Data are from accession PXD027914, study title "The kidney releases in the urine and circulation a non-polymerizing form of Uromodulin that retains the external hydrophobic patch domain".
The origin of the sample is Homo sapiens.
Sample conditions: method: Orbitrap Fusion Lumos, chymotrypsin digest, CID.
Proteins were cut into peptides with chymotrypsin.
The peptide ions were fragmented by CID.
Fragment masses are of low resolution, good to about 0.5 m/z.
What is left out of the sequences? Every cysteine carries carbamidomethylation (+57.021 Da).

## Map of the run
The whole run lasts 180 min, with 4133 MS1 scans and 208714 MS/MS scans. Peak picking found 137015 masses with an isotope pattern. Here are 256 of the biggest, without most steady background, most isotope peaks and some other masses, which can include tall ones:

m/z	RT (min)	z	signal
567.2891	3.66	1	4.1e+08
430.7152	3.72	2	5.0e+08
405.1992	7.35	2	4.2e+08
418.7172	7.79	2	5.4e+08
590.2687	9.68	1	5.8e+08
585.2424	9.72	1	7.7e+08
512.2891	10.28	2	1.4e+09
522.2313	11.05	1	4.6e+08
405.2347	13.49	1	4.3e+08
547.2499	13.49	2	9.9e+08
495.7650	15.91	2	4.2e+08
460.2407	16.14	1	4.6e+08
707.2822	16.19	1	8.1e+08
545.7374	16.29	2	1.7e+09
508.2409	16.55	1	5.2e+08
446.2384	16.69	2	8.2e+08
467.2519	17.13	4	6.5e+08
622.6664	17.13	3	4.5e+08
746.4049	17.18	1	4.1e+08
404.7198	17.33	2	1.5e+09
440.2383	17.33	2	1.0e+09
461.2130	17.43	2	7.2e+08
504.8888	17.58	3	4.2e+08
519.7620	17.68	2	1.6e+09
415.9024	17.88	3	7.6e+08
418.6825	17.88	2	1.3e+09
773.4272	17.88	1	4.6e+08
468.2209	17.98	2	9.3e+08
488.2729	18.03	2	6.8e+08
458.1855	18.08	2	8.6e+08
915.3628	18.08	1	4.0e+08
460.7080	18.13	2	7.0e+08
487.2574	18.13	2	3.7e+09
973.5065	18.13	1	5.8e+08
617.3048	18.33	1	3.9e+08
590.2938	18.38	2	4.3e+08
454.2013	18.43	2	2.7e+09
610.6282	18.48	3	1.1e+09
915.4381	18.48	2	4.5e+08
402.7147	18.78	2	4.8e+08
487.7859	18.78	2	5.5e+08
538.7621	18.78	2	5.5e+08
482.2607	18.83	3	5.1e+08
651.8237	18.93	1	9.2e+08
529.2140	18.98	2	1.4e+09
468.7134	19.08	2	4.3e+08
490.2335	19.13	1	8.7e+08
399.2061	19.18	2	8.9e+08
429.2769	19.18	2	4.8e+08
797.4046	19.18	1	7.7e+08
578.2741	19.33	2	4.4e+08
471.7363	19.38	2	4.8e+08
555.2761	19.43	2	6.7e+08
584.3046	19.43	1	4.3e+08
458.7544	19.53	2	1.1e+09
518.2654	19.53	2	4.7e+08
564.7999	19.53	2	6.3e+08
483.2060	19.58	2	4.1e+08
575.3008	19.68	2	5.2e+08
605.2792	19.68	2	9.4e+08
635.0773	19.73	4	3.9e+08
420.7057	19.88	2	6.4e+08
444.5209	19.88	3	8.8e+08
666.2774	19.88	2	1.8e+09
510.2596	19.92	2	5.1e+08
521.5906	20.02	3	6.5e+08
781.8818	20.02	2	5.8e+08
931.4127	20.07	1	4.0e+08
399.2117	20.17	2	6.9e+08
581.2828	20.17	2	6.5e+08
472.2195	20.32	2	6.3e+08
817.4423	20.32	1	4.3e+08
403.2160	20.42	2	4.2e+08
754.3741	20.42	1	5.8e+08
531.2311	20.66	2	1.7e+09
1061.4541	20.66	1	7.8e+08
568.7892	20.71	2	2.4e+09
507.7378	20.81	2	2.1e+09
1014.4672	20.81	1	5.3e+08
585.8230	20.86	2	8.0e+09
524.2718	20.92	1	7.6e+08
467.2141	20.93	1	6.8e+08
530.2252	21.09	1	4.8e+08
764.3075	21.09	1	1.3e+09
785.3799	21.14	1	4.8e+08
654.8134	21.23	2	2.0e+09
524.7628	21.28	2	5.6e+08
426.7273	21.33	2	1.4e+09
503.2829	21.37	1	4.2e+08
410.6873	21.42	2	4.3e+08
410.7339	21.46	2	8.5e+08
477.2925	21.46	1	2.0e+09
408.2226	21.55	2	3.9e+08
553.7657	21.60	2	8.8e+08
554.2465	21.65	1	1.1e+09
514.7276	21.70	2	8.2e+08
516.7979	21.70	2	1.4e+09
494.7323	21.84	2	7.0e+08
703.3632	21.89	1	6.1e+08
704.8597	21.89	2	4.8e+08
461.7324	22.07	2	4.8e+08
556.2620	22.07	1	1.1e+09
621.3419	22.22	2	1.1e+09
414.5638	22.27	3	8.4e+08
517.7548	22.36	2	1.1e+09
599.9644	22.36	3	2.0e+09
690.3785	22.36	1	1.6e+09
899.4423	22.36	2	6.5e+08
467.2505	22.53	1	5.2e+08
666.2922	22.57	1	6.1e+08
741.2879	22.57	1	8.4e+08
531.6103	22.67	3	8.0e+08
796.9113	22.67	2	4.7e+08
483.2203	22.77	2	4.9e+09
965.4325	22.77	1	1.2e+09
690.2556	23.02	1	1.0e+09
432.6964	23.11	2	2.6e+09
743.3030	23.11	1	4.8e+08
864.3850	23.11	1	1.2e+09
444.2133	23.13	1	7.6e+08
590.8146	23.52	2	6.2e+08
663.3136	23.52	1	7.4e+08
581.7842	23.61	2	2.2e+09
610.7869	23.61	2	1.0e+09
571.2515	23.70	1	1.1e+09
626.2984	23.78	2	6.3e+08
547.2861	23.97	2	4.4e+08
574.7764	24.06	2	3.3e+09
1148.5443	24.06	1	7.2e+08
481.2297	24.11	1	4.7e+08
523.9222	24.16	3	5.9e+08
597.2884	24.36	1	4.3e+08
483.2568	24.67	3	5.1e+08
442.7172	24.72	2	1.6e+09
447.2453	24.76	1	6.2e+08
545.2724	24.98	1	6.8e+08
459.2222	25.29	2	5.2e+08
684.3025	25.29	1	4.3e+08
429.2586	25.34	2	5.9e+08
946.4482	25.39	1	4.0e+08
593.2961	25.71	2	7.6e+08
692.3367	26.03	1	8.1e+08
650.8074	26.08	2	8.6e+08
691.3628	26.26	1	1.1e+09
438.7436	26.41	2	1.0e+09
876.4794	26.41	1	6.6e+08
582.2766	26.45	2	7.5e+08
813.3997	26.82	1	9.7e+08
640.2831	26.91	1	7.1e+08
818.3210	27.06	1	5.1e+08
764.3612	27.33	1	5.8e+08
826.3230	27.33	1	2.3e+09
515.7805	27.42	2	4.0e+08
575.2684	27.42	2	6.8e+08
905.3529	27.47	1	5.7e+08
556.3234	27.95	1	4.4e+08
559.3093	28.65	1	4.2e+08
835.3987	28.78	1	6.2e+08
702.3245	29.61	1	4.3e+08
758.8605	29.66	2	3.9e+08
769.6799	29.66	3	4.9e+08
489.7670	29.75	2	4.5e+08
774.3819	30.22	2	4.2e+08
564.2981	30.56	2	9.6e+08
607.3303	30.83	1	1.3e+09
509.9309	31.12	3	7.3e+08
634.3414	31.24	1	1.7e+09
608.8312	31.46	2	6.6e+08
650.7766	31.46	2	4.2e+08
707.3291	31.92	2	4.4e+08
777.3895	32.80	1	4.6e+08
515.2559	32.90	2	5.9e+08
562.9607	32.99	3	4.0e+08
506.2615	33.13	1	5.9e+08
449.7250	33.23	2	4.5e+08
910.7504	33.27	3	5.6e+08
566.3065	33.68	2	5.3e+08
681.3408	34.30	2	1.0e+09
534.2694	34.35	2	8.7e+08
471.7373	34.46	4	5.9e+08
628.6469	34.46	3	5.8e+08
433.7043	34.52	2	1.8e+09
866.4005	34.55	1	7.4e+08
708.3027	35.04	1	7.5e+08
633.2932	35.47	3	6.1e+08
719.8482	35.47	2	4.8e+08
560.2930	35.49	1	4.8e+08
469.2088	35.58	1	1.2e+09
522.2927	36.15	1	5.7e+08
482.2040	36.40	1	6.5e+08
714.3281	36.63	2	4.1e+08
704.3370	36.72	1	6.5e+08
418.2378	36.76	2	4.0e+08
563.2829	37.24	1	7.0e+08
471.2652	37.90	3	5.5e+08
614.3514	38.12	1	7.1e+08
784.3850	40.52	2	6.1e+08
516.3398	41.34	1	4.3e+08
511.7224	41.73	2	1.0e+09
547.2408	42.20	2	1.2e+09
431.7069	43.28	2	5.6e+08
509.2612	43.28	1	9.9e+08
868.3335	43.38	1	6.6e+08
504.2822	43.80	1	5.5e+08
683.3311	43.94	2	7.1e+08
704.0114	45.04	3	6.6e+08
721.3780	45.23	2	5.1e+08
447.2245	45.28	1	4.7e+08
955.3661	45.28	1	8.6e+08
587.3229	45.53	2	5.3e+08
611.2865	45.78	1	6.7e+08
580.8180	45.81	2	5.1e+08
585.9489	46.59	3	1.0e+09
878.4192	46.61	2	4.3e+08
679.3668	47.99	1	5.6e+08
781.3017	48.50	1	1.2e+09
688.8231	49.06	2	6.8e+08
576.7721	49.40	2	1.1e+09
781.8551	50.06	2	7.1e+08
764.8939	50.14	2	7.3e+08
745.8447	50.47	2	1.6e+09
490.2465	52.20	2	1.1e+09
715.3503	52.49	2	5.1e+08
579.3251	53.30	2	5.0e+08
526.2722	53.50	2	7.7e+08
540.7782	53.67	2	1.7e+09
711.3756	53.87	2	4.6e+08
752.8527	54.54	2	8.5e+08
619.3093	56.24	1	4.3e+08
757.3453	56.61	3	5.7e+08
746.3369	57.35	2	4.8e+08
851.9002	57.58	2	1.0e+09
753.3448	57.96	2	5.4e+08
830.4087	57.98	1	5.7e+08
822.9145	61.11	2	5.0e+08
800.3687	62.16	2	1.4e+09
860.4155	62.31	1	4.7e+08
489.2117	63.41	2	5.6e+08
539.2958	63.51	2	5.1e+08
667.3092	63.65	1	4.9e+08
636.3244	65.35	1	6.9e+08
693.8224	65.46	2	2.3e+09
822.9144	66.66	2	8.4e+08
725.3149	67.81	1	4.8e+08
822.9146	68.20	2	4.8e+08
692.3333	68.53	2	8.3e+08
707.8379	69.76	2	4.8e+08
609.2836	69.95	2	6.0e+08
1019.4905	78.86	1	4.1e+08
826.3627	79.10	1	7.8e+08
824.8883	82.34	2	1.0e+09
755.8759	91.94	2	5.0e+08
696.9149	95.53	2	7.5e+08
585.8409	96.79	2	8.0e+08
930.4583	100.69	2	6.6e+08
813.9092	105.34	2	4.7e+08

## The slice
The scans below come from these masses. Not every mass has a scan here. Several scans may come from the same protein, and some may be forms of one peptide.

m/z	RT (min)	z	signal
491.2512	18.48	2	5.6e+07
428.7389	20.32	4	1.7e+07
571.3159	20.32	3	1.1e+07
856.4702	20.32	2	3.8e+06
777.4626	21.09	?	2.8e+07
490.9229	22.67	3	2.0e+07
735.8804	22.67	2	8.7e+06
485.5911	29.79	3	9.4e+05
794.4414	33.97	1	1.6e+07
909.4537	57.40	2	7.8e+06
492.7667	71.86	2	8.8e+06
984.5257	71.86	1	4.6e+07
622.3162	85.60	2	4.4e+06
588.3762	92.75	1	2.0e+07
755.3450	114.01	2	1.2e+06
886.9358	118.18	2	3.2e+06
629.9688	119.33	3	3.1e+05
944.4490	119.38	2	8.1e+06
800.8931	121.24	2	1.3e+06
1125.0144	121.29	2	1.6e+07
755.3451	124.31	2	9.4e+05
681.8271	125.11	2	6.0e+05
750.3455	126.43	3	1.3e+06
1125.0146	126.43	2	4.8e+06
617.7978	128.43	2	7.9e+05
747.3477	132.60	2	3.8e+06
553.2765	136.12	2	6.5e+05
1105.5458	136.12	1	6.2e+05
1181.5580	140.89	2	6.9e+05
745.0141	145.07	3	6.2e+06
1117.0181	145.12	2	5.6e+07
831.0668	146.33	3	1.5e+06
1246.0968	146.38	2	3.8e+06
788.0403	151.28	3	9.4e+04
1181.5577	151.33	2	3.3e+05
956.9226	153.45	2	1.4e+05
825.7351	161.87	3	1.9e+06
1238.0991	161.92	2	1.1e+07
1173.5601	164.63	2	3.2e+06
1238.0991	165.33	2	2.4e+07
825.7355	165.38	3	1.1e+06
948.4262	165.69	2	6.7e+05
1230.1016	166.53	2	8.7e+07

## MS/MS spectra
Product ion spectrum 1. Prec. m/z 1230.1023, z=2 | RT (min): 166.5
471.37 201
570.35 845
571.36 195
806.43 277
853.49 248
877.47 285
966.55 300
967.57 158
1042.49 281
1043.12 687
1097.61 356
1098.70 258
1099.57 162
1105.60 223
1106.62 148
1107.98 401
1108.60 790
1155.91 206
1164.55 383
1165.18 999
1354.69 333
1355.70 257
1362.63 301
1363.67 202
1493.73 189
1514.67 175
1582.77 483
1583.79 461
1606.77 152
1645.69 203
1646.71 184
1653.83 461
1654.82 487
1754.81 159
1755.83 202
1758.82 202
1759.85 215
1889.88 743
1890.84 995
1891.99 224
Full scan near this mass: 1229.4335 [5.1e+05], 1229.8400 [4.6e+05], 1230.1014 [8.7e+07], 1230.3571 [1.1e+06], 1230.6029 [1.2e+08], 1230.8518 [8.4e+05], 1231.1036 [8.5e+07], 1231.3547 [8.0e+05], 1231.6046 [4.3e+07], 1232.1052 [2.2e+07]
First choice: VIEEVPGELMQEDLATDDVMLL
Assignment confidence: 90%
Protein: Gelsolin (GSN, P06396)
Identified fragments:
ion	m/z
b4	471.37
b5	570.35
b5 iso1	571.36
y7	806.43
b8	853.49
y8	877.47
b9	966.55
b9 iso1	967.57
b10	1097.61
b10 iso1	1098.70
y10	1105.60
y10 iso1	1106.62
b12	1354.69
b12 iso1	1355.70
y12	1362.63
y12 iso1	1363.67
y13	1493.73
b14	1582.77
b14 iso1	1583.79
y14	1606.77
b15	1653.83
b15 iso1	1654.82
b16	1754.81
b16 iso1	1755.83
y17	1889.88
y17 iso1	1890.84

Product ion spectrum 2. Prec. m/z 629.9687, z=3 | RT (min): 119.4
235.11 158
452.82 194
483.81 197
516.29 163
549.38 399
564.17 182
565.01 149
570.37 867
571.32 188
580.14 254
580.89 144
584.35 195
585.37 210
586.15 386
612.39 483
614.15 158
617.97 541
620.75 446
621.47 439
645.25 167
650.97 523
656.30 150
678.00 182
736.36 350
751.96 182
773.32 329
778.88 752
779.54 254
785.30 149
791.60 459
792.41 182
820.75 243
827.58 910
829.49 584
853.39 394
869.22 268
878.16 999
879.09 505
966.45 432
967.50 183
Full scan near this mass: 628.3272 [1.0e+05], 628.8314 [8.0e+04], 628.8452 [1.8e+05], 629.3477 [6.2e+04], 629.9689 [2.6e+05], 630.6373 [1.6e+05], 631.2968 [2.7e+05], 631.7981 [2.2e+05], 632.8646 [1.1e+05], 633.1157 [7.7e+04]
Compared with scan 1, this peptide measures about 571.31 Da lighter. Recurring here: scan 1's b5, b8 and b9. Shifted by that mass: that scan's y7 to 235.11 (y2 here).
First choice: VIEEVPGELMQEDLATD
Assignment confidence: 90%
Protein: Gelsolin (GSN, P06396)
Identified fragments:
ion	m/z
y2	235.11
b9++	483.81
y5-H2O	516.29
b10++	549.38
b5	570.37
b5 iso1	571.32
y6-H2O	645.25
b12++	678.00
y7 or b14++	791.60
b15++	827.58
b8	853.39
b16-H2O++	869.22
b16++	878.16
b9	966.45
b9 iso1	967.50

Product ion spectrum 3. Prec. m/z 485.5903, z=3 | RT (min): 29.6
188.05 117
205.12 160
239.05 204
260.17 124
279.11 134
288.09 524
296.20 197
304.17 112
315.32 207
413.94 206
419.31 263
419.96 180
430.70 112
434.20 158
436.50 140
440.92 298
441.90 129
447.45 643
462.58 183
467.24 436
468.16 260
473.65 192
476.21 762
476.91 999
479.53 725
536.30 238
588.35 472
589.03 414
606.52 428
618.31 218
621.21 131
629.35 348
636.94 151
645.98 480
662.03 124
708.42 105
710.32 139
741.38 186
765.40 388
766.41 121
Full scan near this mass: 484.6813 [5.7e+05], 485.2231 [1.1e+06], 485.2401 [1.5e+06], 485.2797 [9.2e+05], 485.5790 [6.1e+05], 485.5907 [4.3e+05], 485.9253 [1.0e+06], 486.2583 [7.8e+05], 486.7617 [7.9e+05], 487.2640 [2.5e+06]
First choice: DKKMDAHPPRLF
Assignment confidence: 99%
Protein: Gelsolin (GSN, P06396)
Identified fragments:
ion	m/z
y2	279.11
y5++	315.32
b7++	413.94
y7++	419.31
y11+++	447.45
b8++	462.58
y8++	476.91
p-H2O+++	479.53
b10++	589.03
y10++	606.52
b5	618.31
y5	629.35

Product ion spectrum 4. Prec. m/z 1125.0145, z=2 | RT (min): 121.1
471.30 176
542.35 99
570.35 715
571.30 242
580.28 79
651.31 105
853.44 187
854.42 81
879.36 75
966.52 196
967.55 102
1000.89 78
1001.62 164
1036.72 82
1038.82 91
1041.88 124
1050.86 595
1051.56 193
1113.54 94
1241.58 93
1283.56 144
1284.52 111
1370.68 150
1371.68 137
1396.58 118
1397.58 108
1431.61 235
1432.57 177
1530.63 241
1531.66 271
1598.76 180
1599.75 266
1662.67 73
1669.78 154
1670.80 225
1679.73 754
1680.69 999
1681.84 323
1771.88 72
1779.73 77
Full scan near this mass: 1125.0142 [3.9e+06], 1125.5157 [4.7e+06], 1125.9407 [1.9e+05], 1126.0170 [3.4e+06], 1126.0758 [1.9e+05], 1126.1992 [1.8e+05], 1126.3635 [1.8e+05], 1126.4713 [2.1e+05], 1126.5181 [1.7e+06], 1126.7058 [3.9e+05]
Relative to scan 1, the neutral mass is about 210.18 Da lighter. Recurring here: scan 1's b4, b5, b8 and b9. Shifted by that mass: that scan's y13 to 1283.56 (y11 here), y14 to 1396.58 (y12 here), y17 to 1679.73 (y15 here).
First choice: VIEEVPGELM(+15.99)QEDLATDDVM
Assignment confidence: 90%
Protein: Gelsolin (GSN, P06396)
Identified fragments:
ion	m/z
b4	471.30
a5	542.35
b5	570.35
b5 iso1	571.30
y5	580.28
y6	651.31
b8	853.44
b8 iso1	854.42
y8	879.36
b9	966.52
b9 iso1	967.55
b10	1113.54
b11	1241.58
y11	1283.56
y11 iso1	1284.52
b12	1370.68
b12 iso1	1371.68
y12	1396.58
y12 iso1	1397.58
b14	1598.76
y15-NH3	1662.67
b15	1669.78
y15	1679.73

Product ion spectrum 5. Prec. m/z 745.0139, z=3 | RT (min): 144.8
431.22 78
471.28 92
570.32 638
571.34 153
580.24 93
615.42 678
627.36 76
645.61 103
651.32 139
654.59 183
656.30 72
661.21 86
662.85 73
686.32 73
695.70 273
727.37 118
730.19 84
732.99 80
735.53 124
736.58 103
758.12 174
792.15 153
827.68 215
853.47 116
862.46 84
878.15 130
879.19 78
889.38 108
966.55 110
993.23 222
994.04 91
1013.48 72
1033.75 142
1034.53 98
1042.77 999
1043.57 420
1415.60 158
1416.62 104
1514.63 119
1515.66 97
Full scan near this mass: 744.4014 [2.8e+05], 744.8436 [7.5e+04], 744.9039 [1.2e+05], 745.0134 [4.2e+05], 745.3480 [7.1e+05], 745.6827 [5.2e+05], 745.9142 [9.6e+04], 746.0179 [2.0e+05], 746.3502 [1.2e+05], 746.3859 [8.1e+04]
Relative to scan 4, the neutral mass is about 15.99 Da lighter. Recurring here: scan 4's b4, b5, b8, b9, y5 and y6.
First choice: VIEEVPGELMQEDLATDDVM
Assignment confidence: 90%
Protein: Gelsolin (GSN, P06396)
Identified fragments:
ion	m/z
b4	471.28
b5	570.32
b5 iso1	571.34
y5	580.24
y6	651.32
b13++	735.53
b14++	792.15
b15++	827.68
b8	853.47
b16++	878.15
b9	966.55
b18++	993.23
b19-H2O++	1033.75
b19++	1042.77

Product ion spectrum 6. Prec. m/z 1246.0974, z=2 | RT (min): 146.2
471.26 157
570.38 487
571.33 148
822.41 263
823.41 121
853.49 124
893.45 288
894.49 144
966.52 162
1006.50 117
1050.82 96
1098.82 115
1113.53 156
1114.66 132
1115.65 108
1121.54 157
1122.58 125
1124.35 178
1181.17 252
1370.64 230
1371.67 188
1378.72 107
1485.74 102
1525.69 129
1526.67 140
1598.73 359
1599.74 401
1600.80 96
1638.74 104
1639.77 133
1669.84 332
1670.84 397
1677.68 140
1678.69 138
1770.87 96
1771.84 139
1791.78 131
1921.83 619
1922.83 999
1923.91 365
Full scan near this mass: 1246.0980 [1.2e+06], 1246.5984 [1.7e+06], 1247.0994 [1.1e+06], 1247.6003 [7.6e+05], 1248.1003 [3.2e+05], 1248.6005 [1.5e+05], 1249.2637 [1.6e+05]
Relative to scan 1, the neutral mass is about 31.99 Da heavier. The peaks in common include scan 1's b4, b5, b8 and b9. Shifted by that mass: that scan's y13 to 1525.69, y14 to 1638.74, y17 to 1921.83.
First choice: VIEEVPGELM(+15.99)QEDLATDDVM(+15.99)LL
Assignment confidence: 90%
Protein: Gelsolin (GSN, P06396)
Identified fragments:
ion	m/z
b4	471.26
b5	570.38
b5 iso1	571.33
y7	822.41
y7 iso1	823.41
b8	853.49
y8	893.45
y8 iso1	894.49
b9	966.52
y9	1006.50
b10	1113.53
b10 iso1	1114.66
y10	1121.54
y10 iso1	1122.58
b12	1370.64
b12 iso1	1371.67
y12	1378.72
b13	1485.74
y13	1525.69
y13 iso1	1526.67
b14	1598.73
b14 iso1	1599.74
y14	1638.74
b15	1669.84
b15 iso1	1670.84
b16	1770.87
y17	1921.83

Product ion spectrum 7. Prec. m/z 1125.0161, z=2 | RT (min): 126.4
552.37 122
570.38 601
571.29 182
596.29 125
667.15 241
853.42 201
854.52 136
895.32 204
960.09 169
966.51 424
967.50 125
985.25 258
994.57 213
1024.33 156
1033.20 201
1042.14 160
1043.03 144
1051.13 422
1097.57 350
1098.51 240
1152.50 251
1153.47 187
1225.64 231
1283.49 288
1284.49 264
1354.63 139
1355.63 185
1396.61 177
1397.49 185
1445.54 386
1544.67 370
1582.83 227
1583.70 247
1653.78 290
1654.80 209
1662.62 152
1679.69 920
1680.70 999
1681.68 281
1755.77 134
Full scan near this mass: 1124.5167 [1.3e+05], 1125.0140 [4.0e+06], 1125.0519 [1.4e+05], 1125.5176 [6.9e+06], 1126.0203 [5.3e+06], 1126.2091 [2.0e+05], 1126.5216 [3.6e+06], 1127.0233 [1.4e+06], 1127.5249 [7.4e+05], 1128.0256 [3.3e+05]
The same precursor as scan 4, but 5 min later. A modification may sit on another residue here, which would move the fragments between the two sites. Shared peaks include scan 4's b5, b8, b9, y11, y12 and y15.
First choice: VIEEVPGELMQEDLATDDVM(+15.99)
Assignment confidence: 90%
Protein: Gelsolin (GSN, P06396)
Identified fragments:
ion	m/z
b5-H2O	552.37
b5	570.38
b5 iso1	571.29
y5	596.29
y6	667.15
b8	853.42
b8 iso1	854.52
y8	895.32
b9	966.51
b9 iso1	967.50
y9	1024.33
b10	1097.57
b10 iso1	1098.51
y10	1152.50
y10 iso1	1153.47
b11	1225.64
y11	1283.49
y11 iso1	1284.49
b12	1354.63
y12	1396.61
y12 iso1	1397.49
b14	1582.83
b14 iso1	1583.70
b15	1653.78
b15 iso1	1654.80
y15-NH3	1662.62
y15	1679.69
y15 iso1	1680.70

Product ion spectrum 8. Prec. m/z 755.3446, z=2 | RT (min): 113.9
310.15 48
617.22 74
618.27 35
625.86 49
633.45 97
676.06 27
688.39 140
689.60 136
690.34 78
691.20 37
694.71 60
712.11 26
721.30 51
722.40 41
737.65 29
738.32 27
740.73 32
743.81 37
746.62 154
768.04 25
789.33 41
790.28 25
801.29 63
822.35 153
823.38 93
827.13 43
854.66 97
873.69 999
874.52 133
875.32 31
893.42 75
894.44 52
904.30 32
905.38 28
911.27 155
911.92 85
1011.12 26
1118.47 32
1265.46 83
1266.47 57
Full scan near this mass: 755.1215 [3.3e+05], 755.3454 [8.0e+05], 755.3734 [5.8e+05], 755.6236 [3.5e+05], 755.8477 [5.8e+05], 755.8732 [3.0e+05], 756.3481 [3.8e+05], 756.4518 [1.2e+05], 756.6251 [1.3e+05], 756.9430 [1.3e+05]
Compared with scan 6, this peptide measures about 981.51 Da lighter. The peaks in common include that scan's y7 and y8. Shifted by that mass: scan 6's b14 to 617.22 (b5 here), b15 to 688.39 (b6 here), b16 to 789.33 (b7 here).
First choice: MQEDLATDDVM(+15.99)LL
Assignment confidence: 99%
Protein: Gelsolin (GSN, P06396)
Identified fragments:
ion	m/z
b5	617.22
b5 iso1	618.27
b6	688.39
y6	721.30
p-H2O++	746.62
b7	789.33
b7 iso1	790.28
y7	822.35
y7 iso1	823.38
y8	893.42
y8 iso1	894.44
b8	904.30
b10	1118.47
b11	1265.46
b11 iso1	1266.47

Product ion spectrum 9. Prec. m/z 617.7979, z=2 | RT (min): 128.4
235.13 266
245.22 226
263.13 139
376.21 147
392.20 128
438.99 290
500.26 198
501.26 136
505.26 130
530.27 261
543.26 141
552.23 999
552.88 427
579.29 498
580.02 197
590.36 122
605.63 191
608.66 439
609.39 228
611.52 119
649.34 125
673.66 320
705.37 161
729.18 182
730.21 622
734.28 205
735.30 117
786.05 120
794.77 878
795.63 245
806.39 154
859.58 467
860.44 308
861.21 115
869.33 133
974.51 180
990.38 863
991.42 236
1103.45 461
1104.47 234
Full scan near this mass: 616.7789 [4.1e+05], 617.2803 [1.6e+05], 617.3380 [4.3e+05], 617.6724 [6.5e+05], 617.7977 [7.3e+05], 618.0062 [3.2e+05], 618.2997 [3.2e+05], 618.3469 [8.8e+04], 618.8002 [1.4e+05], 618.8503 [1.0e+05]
First choice: EDLATDDVMLL
Assignment confidence: 99%
Protein: Gelsolin (GSN, P06396)
Identified fragments:
ion	m/z
y2 or b2	245.22
y3	376.21
b5	530.27
y5	590.36
p-H2O++	608.66
y6	705.37
y7	806.39
b8	859.58
b8 iso1	860.44
b9 or y9	990.38
b10	1103.45
b10 iso1	1104.47

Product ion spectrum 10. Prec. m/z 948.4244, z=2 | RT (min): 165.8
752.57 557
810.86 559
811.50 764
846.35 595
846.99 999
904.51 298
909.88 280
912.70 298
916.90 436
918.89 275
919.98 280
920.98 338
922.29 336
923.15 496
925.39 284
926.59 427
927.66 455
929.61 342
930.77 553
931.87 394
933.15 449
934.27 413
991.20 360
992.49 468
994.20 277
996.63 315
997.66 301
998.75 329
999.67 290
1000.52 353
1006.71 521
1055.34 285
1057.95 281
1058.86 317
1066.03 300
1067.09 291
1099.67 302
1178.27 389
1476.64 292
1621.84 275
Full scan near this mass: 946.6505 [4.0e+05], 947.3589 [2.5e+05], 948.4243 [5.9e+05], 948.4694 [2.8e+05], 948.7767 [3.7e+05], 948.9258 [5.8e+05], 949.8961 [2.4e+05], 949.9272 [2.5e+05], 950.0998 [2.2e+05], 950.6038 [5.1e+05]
First choice: MQEDLATDDVMLLDTW
Assignment confidence: 60%
Protein: Gelsolin (GSN, P06396), if the peptide is right
Identified fragments:
ion	m/z
b8	904.51
y8	992.49

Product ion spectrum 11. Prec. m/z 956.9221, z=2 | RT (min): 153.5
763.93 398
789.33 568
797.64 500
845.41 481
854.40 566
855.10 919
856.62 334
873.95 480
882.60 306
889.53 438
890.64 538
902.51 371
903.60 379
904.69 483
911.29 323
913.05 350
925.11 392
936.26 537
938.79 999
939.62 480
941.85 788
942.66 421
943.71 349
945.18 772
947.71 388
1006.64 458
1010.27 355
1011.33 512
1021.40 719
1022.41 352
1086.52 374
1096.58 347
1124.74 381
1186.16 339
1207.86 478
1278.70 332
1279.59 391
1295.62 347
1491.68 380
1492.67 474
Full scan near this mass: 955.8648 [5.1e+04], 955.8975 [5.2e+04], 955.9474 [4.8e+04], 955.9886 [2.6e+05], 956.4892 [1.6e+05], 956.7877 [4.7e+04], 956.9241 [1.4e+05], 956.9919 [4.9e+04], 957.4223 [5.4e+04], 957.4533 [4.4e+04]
First choice: no peptide assigned

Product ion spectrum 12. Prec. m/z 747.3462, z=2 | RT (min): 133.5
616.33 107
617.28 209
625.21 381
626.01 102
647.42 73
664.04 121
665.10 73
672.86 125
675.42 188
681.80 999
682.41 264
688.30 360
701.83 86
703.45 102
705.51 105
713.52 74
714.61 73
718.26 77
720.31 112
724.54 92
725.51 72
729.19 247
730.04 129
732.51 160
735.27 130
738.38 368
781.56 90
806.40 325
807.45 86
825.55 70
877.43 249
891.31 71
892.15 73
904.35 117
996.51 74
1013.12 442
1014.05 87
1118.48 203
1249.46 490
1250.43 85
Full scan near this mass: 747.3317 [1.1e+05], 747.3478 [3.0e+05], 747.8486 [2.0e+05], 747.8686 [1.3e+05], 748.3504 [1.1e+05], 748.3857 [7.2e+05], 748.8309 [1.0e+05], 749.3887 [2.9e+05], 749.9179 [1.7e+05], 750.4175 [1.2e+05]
Relative to scan 8, the neutral mass is about 16.00 Da lighter. The peaks in common include that scan's b5, b6, b8 and b10. Shifted by that mass: scan 8's b11 to 1249.46, y7 to 806.40, y8 to 877.43.
First choice: MQEDLATDDVMLL
Assignment confidence: 99%
Protein: Gelsolin (GSN, P06396)
Identified fragments:
ion	m/z
b5	617.28
b6	688.30
p-H2O++	738.38
y7	806.40
y7 iso1	807.45
y8	877.43
b8	904.35
b10	1118.48
b11	1249.46
b11 iso1	1250.43

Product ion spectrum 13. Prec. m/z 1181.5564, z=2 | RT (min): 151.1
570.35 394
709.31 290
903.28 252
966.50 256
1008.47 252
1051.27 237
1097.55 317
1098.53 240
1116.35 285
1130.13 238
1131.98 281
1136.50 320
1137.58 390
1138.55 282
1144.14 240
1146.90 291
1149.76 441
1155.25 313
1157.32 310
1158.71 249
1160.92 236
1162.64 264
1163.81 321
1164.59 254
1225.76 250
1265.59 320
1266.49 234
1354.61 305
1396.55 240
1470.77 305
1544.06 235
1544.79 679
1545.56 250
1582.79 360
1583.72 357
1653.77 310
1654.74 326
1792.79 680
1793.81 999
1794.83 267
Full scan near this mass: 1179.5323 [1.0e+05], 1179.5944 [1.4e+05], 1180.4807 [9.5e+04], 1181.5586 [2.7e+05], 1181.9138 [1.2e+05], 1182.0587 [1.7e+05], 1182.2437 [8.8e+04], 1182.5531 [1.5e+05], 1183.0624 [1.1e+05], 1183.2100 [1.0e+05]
Relative to scan 7, the neutral mass is about 113.08 Da heavier. The peaks in common include that scan's b5, b9, b10, b11, b12, b14 and b15. Moved by the same mass: scan 7's y5 to 709.31 (y6 here), y8 to 1008.47 (y9 here), y9 to 1137.58 (y10 here), y10 to 1265.59 (y11 here), y11 to 1396.55 (y12 here).
First choice: VIEEVPGELMQEDLATDDVM(+15.99)L
Assignment confidence: 90%
Protein: Gelsolin (GSN, P06396)
Identified fragments:
ion	m/z
b5	570.35
y6	709.31
b9	966.50
y9	1008.47
b10	1097.55
b10 iso1	1098.53
y10	1137.58
y10 iso1	1138.55
b11	1225.76
y11	1265.59
y11 iso1	1266.49
b12	1354.61
y12	1396.55
b14	1582.79
b14 iso1	1583.72
b15	1653.77
b15 iso1	1654.74
y16	1792.79

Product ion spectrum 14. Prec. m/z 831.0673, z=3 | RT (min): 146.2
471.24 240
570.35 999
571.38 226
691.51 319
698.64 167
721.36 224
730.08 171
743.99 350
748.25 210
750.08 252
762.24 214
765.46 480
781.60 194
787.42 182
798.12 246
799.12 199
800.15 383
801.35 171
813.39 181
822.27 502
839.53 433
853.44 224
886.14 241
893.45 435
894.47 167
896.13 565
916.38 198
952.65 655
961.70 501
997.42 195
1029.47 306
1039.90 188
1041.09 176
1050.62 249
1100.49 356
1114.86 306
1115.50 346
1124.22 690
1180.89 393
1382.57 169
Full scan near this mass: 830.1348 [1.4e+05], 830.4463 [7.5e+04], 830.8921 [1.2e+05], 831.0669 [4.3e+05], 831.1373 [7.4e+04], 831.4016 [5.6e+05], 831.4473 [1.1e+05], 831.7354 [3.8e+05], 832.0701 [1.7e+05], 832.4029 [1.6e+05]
Same neutral mass as scan 6, in a different charge state and at about the same time. The peaks in common include that scan's b4, b5, b8, y7 and y8.
First choice: VIEEVPGELM(+15.99)QEDLATDDVM(+15.99)LL
Assignment confidence: 90%
Protein: Gelsolin (GSN, P06396)
Identified fragments:
ion	m/z
b4	471.24
b5	570.35
b5 iso1	571.38
y6	721.36
b14++	800.15
y7	822.27
b8	853.44
b16++	886.14
y8	893.45
y8 iso1	894.47
b19++	1050.62
b20++	1124.22
b21++	1180.89

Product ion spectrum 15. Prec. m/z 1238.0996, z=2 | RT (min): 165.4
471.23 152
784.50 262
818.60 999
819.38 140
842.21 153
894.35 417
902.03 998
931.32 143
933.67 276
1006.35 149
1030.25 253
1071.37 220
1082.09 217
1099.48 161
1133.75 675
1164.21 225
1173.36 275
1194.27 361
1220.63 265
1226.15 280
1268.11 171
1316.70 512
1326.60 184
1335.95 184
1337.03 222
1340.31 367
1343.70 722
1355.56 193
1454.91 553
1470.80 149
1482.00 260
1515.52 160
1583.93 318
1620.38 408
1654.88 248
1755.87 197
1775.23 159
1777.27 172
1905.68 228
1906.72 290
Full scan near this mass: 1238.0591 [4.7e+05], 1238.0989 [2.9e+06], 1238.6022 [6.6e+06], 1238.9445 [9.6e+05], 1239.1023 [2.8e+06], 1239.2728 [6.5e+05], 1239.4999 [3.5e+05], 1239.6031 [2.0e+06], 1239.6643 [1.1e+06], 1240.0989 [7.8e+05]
First choice: VIEEVPGELM(+15.99)QEDLATDDVMLL
Assignment confidence: 45%
Also possible: VIEEVPGELMQEDLATDDVM(+15.99)LL (confidence 15%)
Protein: Gelsolin (GSN, P06396), if the peptide is right
Identified fragments for the first candidate:
ion	m/z
b4	471.23
y17	1905.68
y17 iso1	1906.72

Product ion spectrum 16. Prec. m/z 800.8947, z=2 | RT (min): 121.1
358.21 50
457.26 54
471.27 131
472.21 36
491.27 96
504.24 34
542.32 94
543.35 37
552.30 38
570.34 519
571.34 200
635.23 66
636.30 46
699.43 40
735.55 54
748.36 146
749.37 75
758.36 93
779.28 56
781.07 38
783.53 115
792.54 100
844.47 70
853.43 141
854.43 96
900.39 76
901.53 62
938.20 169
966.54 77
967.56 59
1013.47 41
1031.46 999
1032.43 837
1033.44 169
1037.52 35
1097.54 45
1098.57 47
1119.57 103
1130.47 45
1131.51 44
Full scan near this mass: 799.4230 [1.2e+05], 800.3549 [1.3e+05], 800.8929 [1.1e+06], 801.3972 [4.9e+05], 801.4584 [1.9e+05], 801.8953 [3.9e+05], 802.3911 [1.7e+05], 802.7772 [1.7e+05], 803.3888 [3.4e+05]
Relative to scan 2, this peptide measures about 287.11 Da lighter. The peaks in common include that scan's b5, b8 and b9.
First choice: VIEEVPGELMQEDL
Assignment confidence: 90%
Protein: Gelsolin (GSN, P06396)
Identified fragments:
ion	m/z
y3-H2O	358.21
b4	471.27
b4 iso1	472.21
y4	504.24
a5	542.32
b5-H2O	552.30
b5	570.34
b5 iso1	571.34
y5	635.23
y6	748.36
y6 iso1	749.37
b8	853.43
b8 iso1	854.43
b9	966.54
b9 iso1	967.56
y9-H2O	1013.47
y9	1031.46
y9 iso1	1032.43
b10	1097.54
y10	1130.47

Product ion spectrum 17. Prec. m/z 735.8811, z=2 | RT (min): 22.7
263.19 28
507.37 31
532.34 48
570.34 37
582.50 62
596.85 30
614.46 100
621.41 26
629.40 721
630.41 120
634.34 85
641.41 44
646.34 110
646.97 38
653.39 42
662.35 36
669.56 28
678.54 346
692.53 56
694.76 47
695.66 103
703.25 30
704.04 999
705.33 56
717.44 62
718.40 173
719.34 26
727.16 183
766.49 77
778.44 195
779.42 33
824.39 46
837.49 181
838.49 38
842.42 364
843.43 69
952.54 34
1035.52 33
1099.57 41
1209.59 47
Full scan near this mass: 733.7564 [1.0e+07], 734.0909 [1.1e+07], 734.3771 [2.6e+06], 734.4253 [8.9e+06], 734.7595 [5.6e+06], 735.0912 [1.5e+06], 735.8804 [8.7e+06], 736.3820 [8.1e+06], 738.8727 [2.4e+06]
Against scan 3, this peptide measures about 16.00 Da heavier. Recurring here: scan 3's y5. Shifted by that mass, divided by the ion's charge: scan 3's b5 to 634.34, b10++ to 596.85, y10++ to 614.46.
First choice: DKKM(+15.99)DAHPPRLF
Assignment confidence: 99%
Protein: Gelsolin (GSN, P06396)
Identified fragments:
ion	m/z
y4	532.34
b10++	596.85
y10++	614.46
y5	629.40
y5 iso1	630.41
b5	634.34
b11++	653.39
y11++	678.54
b6	705.33
p-H2O++	727.16
y6	766.49
b7-H2O	824.39
y7	837.49
y7 iso1	838.49
b7	842.42
b7 iso1	843.43
y8	952.54
y9	1099.57
y10-H2O	1209.59

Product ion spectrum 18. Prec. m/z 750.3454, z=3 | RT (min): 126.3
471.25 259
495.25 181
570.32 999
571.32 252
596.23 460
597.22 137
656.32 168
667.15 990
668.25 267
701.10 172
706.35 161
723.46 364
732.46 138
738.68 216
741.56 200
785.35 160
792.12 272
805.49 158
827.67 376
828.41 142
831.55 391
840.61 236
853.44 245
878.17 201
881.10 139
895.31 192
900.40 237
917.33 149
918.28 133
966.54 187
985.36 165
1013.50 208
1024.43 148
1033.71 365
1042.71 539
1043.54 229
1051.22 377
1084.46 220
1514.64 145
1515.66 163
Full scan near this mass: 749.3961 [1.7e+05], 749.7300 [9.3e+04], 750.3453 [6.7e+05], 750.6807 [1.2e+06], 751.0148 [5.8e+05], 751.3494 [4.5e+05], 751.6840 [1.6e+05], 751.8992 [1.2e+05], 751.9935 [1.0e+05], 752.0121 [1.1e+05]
The same neutral mass as scan 4, at another charge, but 5 min later. A modification may sit on another residue here, which would move the fragments between the two sites. Shared peaks include scan 4's b4, b5, b8 and b9.
First choice: VIEEVPGELMQEDLATDDVM(+15.99)
Assignment confidence: 90%
Protein: Gelsolin (GSN, P06396)
Identified fragments:
ion	m/z
b4	471.25
y4	495.25
b5	570.32
b5 iso1	571.32
y5	596.23
y5 iso1	597.22
y6	667.15
y6 iso1	668.25
b7-H2O	706.35
b14++	792.12
b15++	827.67
b8	853.44
b16++	878.17
y8	895.31
b9	966.54
y9	1024.43
b19-H2O++	1033.71
b19++	1042.71

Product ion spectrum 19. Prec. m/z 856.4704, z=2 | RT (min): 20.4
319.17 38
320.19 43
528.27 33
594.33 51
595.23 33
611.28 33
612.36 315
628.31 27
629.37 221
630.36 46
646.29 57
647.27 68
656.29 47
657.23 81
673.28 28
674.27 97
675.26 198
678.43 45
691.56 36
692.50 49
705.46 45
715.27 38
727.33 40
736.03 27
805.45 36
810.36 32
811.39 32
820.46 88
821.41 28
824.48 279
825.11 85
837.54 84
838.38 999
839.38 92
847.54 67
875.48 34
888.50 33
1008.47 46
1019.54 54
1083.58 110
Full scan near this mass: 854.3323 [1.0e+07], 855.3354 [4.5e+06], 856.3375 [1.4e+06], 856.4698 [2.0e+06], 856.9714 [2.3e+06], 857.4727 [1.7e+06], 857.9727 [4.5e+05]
Compared with scan 17, this peptide measures about 241.18 Da heavier. The peaks in common include scan 17's y5, y7 and y11++. Moved by the same mass: that scan's b5 to 875.48 (b7 here), b7 to 1083.58 (b9 here).
First choice: LKDKKM(+15.99)DAHPPRLF
Assignment confidence: 90%
Protein: Gelsolin (GSN, P06396)
Identified fragments:
ion	m/z
y5-H2O	611.28
y5-NH3	612.36
y5	629.37
y5 iso1	630.36
y11++	678.43
y12++	736.03
y7-NH3	820.46
y7-NH3 iso1	821.41
y7	837.54
b7	875.48
b9	1083.58

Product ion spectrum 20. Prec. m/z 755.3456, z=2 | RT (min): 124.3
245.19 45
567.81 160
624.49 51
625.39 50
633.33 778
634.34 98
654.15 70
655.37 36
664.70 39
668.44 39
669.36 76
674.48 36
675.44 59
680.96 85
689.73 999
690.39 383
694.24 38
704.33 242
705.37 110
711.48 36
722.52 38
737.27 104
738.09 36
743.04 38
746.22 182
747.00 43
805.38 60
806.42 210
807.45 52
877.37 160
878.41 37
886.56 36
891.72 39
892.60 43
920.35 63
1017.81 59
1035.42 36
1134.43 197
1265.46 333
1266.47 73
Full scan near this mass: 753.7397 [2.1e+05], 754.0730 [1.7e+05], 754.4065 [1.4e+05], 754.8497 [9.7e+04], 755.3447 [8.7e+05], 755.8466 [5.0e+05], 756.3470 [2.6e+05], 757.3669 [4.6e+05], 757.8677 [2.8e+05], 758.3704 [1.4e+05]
Compared with scan 12, this peptide measures about 16.00 Da heavier. Shared peaks include that scan's y7 and y8. Shifted by that mass: scan 12's b5 to 633.33, b6 to 704.33, b8 to 920.35, b10 to 1134.43, b11 to 1265.46.
First choice: M(+15.99)QEDLATDDVMLL
Assignment confidence: 99%
Protein: Gelsolin (GSN, P06396)
Identified fragments:
ion	m/z
y2	245.19
b5	633.33
b5 iso1	634.34
b6	704.33
y6	705.37
p-H2O++	746.22
b7	805.38
y7	806.42
y7 iso1	807.45
y8	877.37
y8 iso1	878.41
b8	920.35
b9	1035.42
b10	1134.43
b11	1265.46
b11 iso1	1266.47

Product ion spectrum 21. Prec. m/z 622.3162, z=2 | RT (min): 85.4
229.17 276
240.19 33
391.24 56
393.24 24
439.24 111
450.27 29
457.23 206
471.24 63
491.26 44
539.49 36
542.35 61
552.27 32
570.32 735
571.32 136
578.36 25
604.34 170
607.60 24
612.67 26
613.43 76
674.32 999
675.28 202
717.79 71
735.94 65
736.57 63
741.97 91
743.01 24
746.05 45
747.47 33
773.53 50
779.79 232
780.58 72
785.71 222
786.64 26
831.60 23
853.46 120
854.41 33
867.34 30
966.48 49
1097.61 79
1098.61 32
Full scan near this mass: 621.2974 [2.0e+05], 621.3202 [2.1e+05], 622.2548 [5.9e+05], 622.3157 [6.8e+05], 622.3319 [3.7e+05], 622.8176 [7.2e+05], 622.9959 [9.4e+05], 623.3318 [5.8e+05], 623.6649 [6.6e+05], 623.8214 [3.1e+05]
Relative to scan 16, this peptide measures about 357.16 Da lighter. Recurring here: that scan's b4, b5, b8, b9 and b10. Moved by the same mass: scan 16's y6 to 391.24 (y3 here), y9 to 674.32 (y6 here), y10 to 773.53 (y7 here).
First choice: VIEEVPGELMQ
Assignment confidence: 99%
Protein: Gelsolin (GSN, P06396)
Identified fragments:
ion	m/z
y3	391.24
b4	471.24
a5	542.35
b5-H2O	552.27
b5	570.32
b5 iso1	571.32
p-H2O++	613.43
y6	674.32
y6 iso1	675.28
y7	773.53
b8	853.46
b8 iso1	854.41
b9	966.48
b10	1097.61
b10 iso1	1098.61

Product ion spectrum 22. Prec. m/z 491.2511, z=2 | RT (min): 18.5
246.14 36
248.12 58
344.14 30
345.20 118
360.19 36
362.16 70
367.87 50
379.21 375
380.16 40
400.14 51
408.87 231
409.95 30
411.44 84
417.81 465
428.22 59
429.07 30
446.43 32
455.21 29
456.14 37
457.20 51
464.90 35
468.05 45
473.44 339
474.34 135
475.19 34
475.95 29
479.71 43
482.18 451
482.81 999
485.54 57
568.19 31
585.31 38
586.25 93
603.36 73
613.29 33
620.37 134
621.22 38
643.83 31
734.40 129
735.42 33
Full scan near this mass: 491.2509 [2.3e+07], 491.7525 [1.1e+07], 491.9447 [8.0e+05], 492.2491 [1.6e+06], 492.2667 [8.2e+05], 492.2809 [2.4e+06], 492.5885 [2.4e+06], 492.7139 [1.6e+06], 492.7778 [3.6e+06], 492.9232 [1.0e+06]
First choice: CSNKIGRF
Assignment confidence: 99%
Protein: Gelsolin (GSN, P06396)
Identified fragments:
ion	m/z
b2	248.12
b3-H2O	344.14
b3-NH3	345.20
y3	379.21
y3 iso1	380.16
b7++	408.87
y7++	411.44
p-H2O++	482.18
b5-H2O	585.31
b5-NH3	586.25
y5	620.37
y5 iso1	621.22
y6	734.40
y6 iso1	735.42

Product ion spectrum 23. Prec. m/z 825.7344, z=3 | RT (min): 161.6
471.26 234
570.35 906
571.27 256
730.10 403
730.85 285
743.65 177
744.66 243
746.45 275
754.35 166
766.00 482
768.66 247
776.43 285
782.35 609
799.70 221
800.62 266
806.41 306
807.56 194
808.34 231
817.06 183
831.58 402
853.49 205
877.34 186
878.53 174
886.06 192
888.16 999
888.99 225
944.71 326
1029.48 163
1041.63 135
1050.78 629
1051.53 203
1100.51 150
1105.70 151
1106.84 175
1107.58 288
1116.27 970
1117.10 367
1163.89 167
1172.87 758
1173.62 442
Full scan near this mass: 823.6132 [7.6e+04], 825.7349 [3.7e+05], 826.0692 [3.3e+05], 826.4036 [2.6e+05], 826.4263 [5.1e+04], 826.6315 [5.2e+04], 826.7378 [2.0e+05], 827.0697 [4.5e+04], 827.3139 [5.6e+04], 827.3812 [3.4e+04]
Relative to scan 14, this peptide measures about 16.00 Da lighter. Recurring here: that scan's b4, b5, b8, b16++ and b19++. Moved by the same mass, divided by the ion's charge: scan 14's b20++ to 1116.27, b21++ to 1172.87, y7 to 806.41, y8 to 877.34.
First choice: VIEEVPGELM(+15.99)QEDLATDDVMLL
Assignment confidence: 90%
Protein: Gelsolin (GSN, P06396)
Identified fragments:
ion	m/z
b4	471.26
b5	570.35
b5 iso1	571.27
b13++	743.65
y7	806.41
y7 iso1	807.56
b8	853.49
y8	877.34
b16++	886.06
b19-H2O++	1041.63
b19++	1050.78
y10	1105.70
b20++	1116.27
b21++	1172.87

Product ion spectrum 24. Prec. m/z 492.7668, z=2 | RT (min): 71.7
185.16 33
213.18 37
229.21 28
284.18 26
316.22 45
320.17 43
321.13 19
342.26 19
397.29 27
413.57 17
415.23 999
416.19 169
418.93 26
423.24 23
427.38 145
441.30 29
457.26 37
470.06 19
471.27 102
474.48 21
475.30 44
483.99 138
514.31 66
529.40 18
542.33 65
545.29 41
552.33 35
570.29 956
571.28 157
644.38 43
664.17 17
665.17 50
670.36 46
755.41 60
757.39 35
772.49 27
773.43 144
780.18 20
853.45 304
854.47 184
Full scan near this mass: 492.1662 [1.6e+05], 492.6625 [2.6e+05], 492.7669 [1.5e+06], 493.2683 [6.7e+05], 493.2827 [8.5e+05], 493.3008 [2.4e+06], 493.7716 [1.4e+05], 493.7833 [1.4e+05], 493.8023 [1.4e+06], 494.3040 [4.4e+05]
Against scan 21, the neutral mass is about 259.10 Da lighter. The peaks in common include scan 21's b4, b5 and b8. Moved by the same mass: that scan's y6 to 415.23 (y4 here), y7 to 514.31 (y5 here).
First choice: VIEEVPGEL
Assignment confidence: 95%
Protein: Gelsolin (GSN, P06396)
Identified fragments:
ion	m/z
a2	185.16
b2	213.18
b3	342.26
y4-H2O	397.29
y4	415.23
y4 iso1	416.19
b4	471.27
p-H2O++	483.99
y5	514.31
a5	542.33
b5-H2O	552.33
b5	570.29
b5 iso1	571.28
y7	772.49
b8	853.45
b8 iso1	854.47

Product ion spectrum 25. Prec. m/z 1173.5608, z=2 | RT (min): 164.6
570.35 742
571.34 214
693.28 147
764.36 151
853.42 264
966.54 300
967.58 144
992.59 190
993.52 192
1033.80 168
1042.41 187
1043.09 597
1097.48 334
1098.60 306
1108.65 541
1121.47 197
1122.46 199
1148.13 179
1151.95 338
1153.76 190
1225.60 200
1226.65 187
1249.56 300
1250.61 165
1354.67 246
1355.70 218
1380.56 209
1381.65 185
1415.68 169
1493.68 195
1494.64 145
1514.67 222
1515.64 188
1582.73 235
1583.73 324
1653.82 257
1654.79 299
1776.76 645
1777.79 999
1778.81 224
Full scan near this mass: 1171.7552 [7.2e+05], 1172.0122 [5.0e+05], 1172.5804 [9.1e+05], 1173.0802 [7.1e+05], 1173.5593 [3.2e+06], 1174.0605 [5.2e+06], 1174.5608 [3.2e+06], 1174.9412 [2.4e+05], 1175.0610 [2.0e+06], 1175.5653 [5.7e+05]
Against scan 13, the neutral mass is about 15.99 Da lighter. Shared peaks include that scan's b5, b9, b10, b11, b12, b14 and b15. Moved by the same mass: that scan's y6 to 693.28, y9 to 992.59, y10 to 1121.47, y11 to 1249.56, y12 to 1380.56.
First choice: VIEEVPGELMQEDLATDDVML
Assignment confidence: 90%
Protein: Gelsolin (GSN, P06396)
Identified fragments:
ion	m/z
b5	570.35
b5 iso1	571.34
y6	693.28
y7	764.36
b8	853.42
b9	966.54
b9 iso1	967.58
y9	992.59
b10	1097.48
y10	1121.47
b11	1225.60
b11 iso1	1226.65
y11	1249.56
y11 iso1	1250.61
b12	1354.67
b12 iso1	1355.70
y12	1380.56
y12 iso1	1381.65
y13	1493.68
y13 iso1	1494.64
b14	1582.73
b15	1653.82
b15 iso1	1654.79
y16	1776.76

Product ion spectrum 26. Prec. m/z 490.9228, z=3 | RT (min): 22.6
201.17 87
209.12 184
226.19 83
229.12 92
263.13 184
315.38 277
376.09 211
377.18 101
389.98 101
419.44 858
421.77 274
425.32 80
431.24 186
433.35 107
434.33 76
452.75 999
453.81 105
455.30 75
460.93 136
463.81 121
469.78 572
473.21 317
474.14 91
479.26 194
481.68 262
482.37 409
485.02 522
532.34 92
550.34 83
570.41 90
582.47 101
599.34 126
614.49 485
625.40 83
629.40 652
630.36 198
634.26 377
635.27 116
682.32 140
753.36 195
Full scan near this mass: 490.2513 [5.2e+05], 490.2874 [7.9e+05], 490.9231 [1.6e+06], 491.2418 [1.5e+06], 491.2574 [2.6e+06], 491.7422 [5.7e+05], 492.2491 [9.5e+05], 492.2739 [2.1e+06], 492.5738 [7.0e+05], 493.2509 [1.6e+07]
The same neutral mass as scan 17, at another charge and at about the same time. The peaks in common include that scan's b5, y4, y5 and y10++.
First choice: DKKM(+15.99)DAHPPRLF
Assignment confidence: 90%
Protein: Gelsolin (GSN, P06396)
Identified fragments:
ion	m/z
b2-H2O	226.19
y5++	315.38
y7++	419.44
b7++	421.77
y11+++	452.75
p-H2O+++	485.02
y4	532.34
y9++	550.34
y10++	614.49
y5	629.40
y5 iso1	630.36
b5	634.26
b5 iso1	635.27

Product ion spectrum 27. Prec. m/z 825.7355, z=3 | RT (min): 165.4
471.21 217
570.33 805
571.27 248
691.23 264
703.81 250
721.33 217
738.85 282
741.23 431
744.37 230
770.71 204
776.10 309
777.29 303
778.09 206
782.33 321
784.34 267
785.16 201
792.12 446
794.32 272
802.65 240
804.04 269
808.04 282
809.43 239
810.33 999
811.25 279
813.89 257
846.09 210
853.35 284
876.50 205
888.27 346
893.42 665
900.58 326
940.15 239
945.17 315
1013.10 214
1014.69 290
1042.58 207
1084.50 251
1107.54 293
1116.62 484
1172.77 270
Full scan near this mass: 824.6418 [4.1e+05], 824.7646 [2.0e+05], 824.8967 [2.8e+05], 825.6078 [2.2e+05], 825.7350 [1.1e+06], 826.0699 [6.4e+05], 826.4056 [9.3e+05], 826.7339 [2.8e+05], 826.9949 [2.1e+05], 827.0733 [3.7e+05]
Same precursor as scan 23, but 4 min later. A modification may sit on another residue here, which would move the fragments between the two sites. Recurring here: that scan's b4, b5, b8 and b21++.
First choice: VIEEVPGELMQEDLATDDVM(+15.99)LL
Assignment confidence: 60%
Protein: Gelsolin (GSN, P06396), if the peptide is right
Identified fragments:
ion	m/z
b4	471.21
b5	570.33
b5 iso1	571.27
y6	721.33
b14++	792.12
b8	853.35
y8	893.42
b19++	1042.58
b21++	1172.77

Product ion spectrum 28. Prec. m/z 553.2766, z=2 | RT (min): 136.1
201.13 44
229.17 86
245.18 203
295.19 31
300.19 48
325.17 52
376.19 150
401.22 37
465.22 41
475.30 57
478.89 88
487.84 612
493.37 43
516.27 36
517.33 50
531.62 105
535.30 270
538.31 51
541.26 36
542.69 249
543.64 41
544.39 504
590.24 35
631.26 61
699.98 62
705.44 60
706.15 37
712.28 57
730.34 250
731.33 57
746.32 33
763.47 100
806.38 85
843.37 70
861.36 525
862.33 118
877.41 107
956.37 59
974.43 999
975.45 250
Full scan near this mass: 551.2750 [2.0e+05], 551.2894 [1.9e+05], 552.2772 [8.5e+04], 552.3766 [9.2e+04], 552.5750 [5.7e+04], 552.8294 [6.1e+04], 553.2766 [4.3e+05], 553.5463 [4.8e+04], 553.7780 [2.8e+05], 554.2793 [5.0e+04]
Compared with scan 9, this peptide measures about 129.04 Da lighter. Recurring here: that scan's y3, y5, y6 and y7. Shifted by that mass: that scan's b5 to 401.22 (b4 here), b8 to 730.34 (b7 here), b10 to 974.43 (b9 here).
First choice: DLATDDVMLL
Assignment confidence: 99%
Protein: Gelsolin (GSN, P06396)
Identified fragments:
ion	m/z
a2	201.13
b2	229.17
y2	245.18
b3	300.19
y3	376.19
b4	401.22
y4	475.30
b5	516.27
p-H2O++	544.39
y5	590.24
b6	631.26
y6	705.44
b7-H2O	712.28
b7	730.34
b7 iso1	731.33
y7	806.38
b8-H2O	843.37
b8	861.36
b8 iso1	862.33
y8	877.41
b9-H2O	956.37
b9	974.43
b9 iso1	975.45

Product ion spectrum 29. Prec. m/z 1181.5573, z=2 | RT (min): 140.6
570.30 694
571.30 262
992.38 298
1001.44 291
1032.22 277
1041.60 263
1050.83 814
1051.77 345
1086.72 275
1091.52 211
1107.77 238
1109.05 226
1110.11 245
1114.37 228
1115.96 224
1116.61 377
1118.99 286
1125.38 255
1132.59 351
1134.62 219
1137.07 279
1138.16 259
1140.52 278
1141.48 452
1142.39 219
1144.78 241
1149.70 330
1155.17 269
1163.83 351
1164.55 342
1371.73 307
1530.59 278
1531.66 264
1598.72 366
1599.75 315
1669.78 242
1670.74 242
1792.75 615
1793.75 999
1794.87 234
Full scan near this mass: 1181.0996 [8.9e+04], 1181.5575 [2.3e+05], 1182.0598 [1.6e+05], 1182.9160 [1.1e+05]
Against scan 25, the neutral mass is about 15.99 Da heavier. Recurring here: scan 25's b5 and y9. Moved by the same mass: scan 25's b14 to 1598.72, b15 to 1669.78, y16 to 1792.75.
First choice: VIEEVPGELM(+15.99)QEDLATDDVML
Assignment confidence: 60%
Protein: Gelsolin (GSN, P06396), if the peptide is right
Identified fragments:
ion	m/z
b5	570.30
b5 iso1	571.30
y9	992.38
b14	1598.72
b14 iso1	1599.75
b15	1669.78
b15 iso1	1670.74
y16	1792.75

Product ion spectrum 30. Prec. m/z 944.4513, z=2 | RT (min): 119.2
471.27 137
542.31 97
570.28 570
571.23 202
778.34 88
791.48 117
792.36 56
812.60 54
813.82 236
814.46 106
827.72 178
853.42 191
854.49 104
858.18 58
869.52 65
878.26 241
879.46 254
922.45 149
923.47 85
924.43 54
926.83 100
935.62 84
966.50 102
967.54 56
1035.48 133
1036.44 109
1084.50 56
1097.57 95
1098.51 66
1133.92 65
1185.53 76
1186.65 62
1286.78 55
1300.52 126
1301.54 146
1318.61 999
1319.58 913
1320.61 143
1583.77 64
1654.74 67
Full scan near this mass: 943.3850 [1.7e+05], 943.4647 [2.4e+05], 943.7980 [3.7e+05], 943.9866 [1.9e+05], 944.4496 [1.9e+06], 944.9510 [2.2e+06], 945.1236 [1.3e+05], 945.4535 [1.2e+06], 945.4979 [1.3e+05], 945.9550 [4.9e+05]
Same neutral mass as scan 2, in a different charge state and at about the same time. Recurring here: that scan's b5, b8 and b9.
First choice: VIEEVPGELMQEDLATD
Assignment confidence: 90%
Protein: Gelsolin (GSN, P06396)
Identified fragments:
ion	m/z
b4	471.27
a5	542.31
b5	570.28
b5 iso1	571.23
y7	791.48
y7 iso1	792.36
b8	853.42
b8 iso1	854.49
y8	922.45
y8 iso1	923.47
p-H2O++	935.62
b9	966.50
b9 iso1	967.54
y9	1035.48
y9 iso1	1036.44
b10	1097.57
b10 iso1	1098.51
y12-H2O	1300.52
y12-NH3	1301.54
y12	1318.61
y12 iso1	1319.58

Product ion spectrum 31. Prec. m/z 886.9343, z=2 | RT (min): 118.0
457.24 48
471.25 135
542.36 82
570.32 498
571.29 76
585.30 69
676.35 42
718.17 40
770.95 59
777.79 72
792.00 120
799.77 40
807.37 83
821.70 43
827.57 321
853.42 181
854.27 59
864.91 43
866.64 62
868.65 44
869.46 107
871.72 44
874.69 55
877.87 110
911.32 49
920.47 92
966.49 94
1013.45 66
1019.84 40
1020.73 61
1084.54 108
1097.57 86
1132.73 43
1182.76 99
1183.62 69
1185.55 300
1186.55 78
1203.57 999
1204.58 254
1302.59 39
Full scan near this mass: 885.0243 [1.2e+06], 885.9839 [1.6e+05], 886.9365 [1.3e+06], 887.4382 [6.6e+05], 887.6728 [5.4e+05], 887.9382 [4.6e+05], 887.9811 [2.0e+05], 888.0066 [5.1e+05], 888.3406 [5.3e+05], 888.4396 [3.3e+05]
Relative to scan 2, the neutral mass is about 115.03 Da lighter. Recurring here: that scan's b5, b8 and b9.
First choice: VIEEVPGELMQEDLAT
Assignment confidence: 90%
Protein: Gelsolin (GSN, P06396)
Identified fragments:
ion	m/z
b4	471.25
a5	542.36
b5	570.32
b5 iso1	571.29
y6	676.35
y7	807.37
b8	853.42
b8 iso1	854.27
p-H2O++	877.87
y8	920.47
b9	966.49
b10	1097.57
y11-H2O	1185.55
y11	1203.57
y11 iso1	1204.58
y12	1302.59

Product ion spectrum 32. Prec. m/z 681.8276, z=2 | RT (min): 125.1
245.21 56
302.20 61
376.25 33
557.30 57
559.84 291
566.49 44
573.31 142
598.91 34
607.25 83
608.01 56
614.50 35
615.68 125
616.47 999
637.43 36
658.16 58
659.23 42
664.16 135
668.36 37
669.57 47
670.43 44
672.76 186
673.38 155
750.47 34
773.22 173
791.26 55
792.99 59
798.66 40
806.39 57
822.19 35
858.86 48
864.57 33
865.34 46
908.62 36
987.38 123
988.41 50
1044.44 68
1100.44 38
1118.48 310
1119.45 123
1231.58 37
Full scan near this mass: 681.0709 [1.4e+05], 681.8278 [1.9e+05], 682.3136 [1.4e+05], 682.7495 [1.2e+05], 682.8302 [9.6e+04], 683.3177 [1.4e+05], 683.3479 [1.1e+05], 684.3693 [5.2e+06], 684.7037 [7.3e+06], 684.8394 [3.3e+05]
Relative to scan 9, this peptide measures about 128.06 Da heavier. Recurring here: scan 9's y3 and y7. Moved by the same mass: that scan's b5 to 658.16 (b6 here), b8 to 987.38 (b9 here), b10 to 1231.58 (b11 here).
First choice: QEDLATDDVMLL
Assignment confidence: 99%
Protein: Gelsolin (GSN, P06396)
Identified fragments:
ion	m/z
y2	245.21
y3	376.25
b5	557.30
y5-NH3	573.31
b6	658.16
p-H2O++	672.76
b7	773.22
y7	806.39
b9	987.38
b9 iso1	988.41
b10-H2O	1100.44
b10	1118.48
b10 iso1	1119.45
b11	1231.58

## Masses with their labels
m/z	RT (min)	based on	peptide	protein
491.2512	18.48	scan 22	CSNKIGRF	GSN
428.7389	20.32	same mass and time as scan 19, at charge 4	LKDKKM(+15.99)DAHPPRLF	GSN
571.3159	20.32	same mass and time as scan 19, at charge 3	LKDKKM(+15.99)DAHPPRLF	GSN
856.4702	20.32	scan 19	LKDKKM(+15.99)DAHPPRLF	GSN
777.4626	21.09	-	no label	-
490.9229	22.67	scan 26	DKKM(+15.99)DAHPPRLF	GSN
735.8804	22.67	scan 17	DKKM(+15.99)DAHPPRLF	GSN
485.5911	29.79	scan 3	DKKMDAHPPRLF	GSN
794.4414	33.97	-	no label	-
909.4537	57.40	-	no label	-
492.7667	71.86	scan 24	VIEEVPGEL	GSN
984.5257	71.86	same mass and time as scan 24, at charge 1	VIEEVPGEL	GSN
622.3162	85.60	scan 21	VIEEVPGELMQ	GSN
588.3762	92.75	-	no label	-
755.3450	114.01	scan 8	MQEDLATDDVM(+15.99)LL	GSN
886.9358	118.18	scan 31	VIEEVPGELMQEDLAT	GSN
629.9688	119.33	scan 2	VIEEVPGELMQEDLATD	GSN
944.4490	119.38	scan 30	VIEEVPGELMQEDLATD	GSN
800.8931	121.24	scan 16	VIEEVPGELMQEDL	GSN
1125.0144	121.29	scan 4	VIEEVPGELM(+15.99)QEDLATDDVM	GSN
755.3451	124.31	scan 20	M(+15.99)QEDLATDDVMLL	GSN
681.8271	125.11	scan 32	QEDLATDDVMLL	GSN
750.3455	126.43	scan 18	VIEEVPGELMQEDLATDDVM(+15.99)	GSN
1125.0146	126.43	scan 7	VIEEVPGELMQEDLATDDVM(+15.99)	GSN
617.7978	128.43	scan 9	EDLATDDVMLL	GSN
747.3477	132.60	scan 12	MQEDLATDDVMLL	GSN
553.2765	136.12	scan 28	DLATDDVMLL	GSN
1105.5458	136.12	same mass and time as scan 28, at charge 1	DLATDDVMLL	GSN
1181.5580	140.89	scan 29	VIEEVPGELM(+15.99)QEDLATDDVML (uncertain)	GSN, if the peptide is right
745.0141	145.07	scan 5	VIEEVPGELMQEDLATDDVM	GSN
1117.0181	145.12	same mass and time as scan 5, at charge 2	VIEEVPGELMQEDLATDDVM	GSN
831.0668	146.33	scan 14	VIEEVPGELM(+15.99)QEDLATDDVM(+15.99)LL	GSN
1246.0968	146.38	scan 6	VIEEVPGELM(+15.99)QEDLATDDVM(+15.99)LL	GSN
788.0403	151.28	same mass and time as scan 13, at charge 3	VIEEVPGELMQEDLATDDVM(+15.99)L	GSN
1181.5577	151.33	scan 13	VIEEVPGELMQEDLATDDVM(+15.99)L	GSN
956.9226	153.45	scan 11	no label	-
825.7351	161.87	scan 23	VIEEVPGELM(+15.99)QEDLATDDVMLL	GSN
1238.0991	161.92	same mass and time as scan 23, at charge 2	VIEEVPGELM(+15.99)QEDLATDDVMLL	GSN
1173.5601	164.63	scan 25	VIEEVPGELMQEDLATDDVML	GSN
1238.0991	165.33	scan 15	VIEEVPGELM(+15.99)QEDLATDDVMLL (only a guess)	GSN, if the peptide is right
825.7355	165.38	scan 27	VIEEVPGELMQEDLATDDVM(+15.99)LL (uncertain)	GSN, if the peptide is right
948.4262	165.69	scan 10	MQEDLATDDVMLLDTW (uncertain)	GSN, if the peptide is right
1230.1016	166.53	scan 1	VIEEVPGELMQEDLATDDVMLL	GSN

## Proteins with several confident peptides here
- Scans 1, 2, 3, 4, 5, 6, 7, 8, 9, 12, 13, 14, 16, 17, 18, 19, 20, 21, 22, 23, 24, 25, 26, 28, 30, 31 and 32: 15 peptides of Gelsolin (GSN, P06396). These scans cover residues 657-670 and 672-701 of its 782 residues. Scans 10, 15, 27 and 29 may belong here too.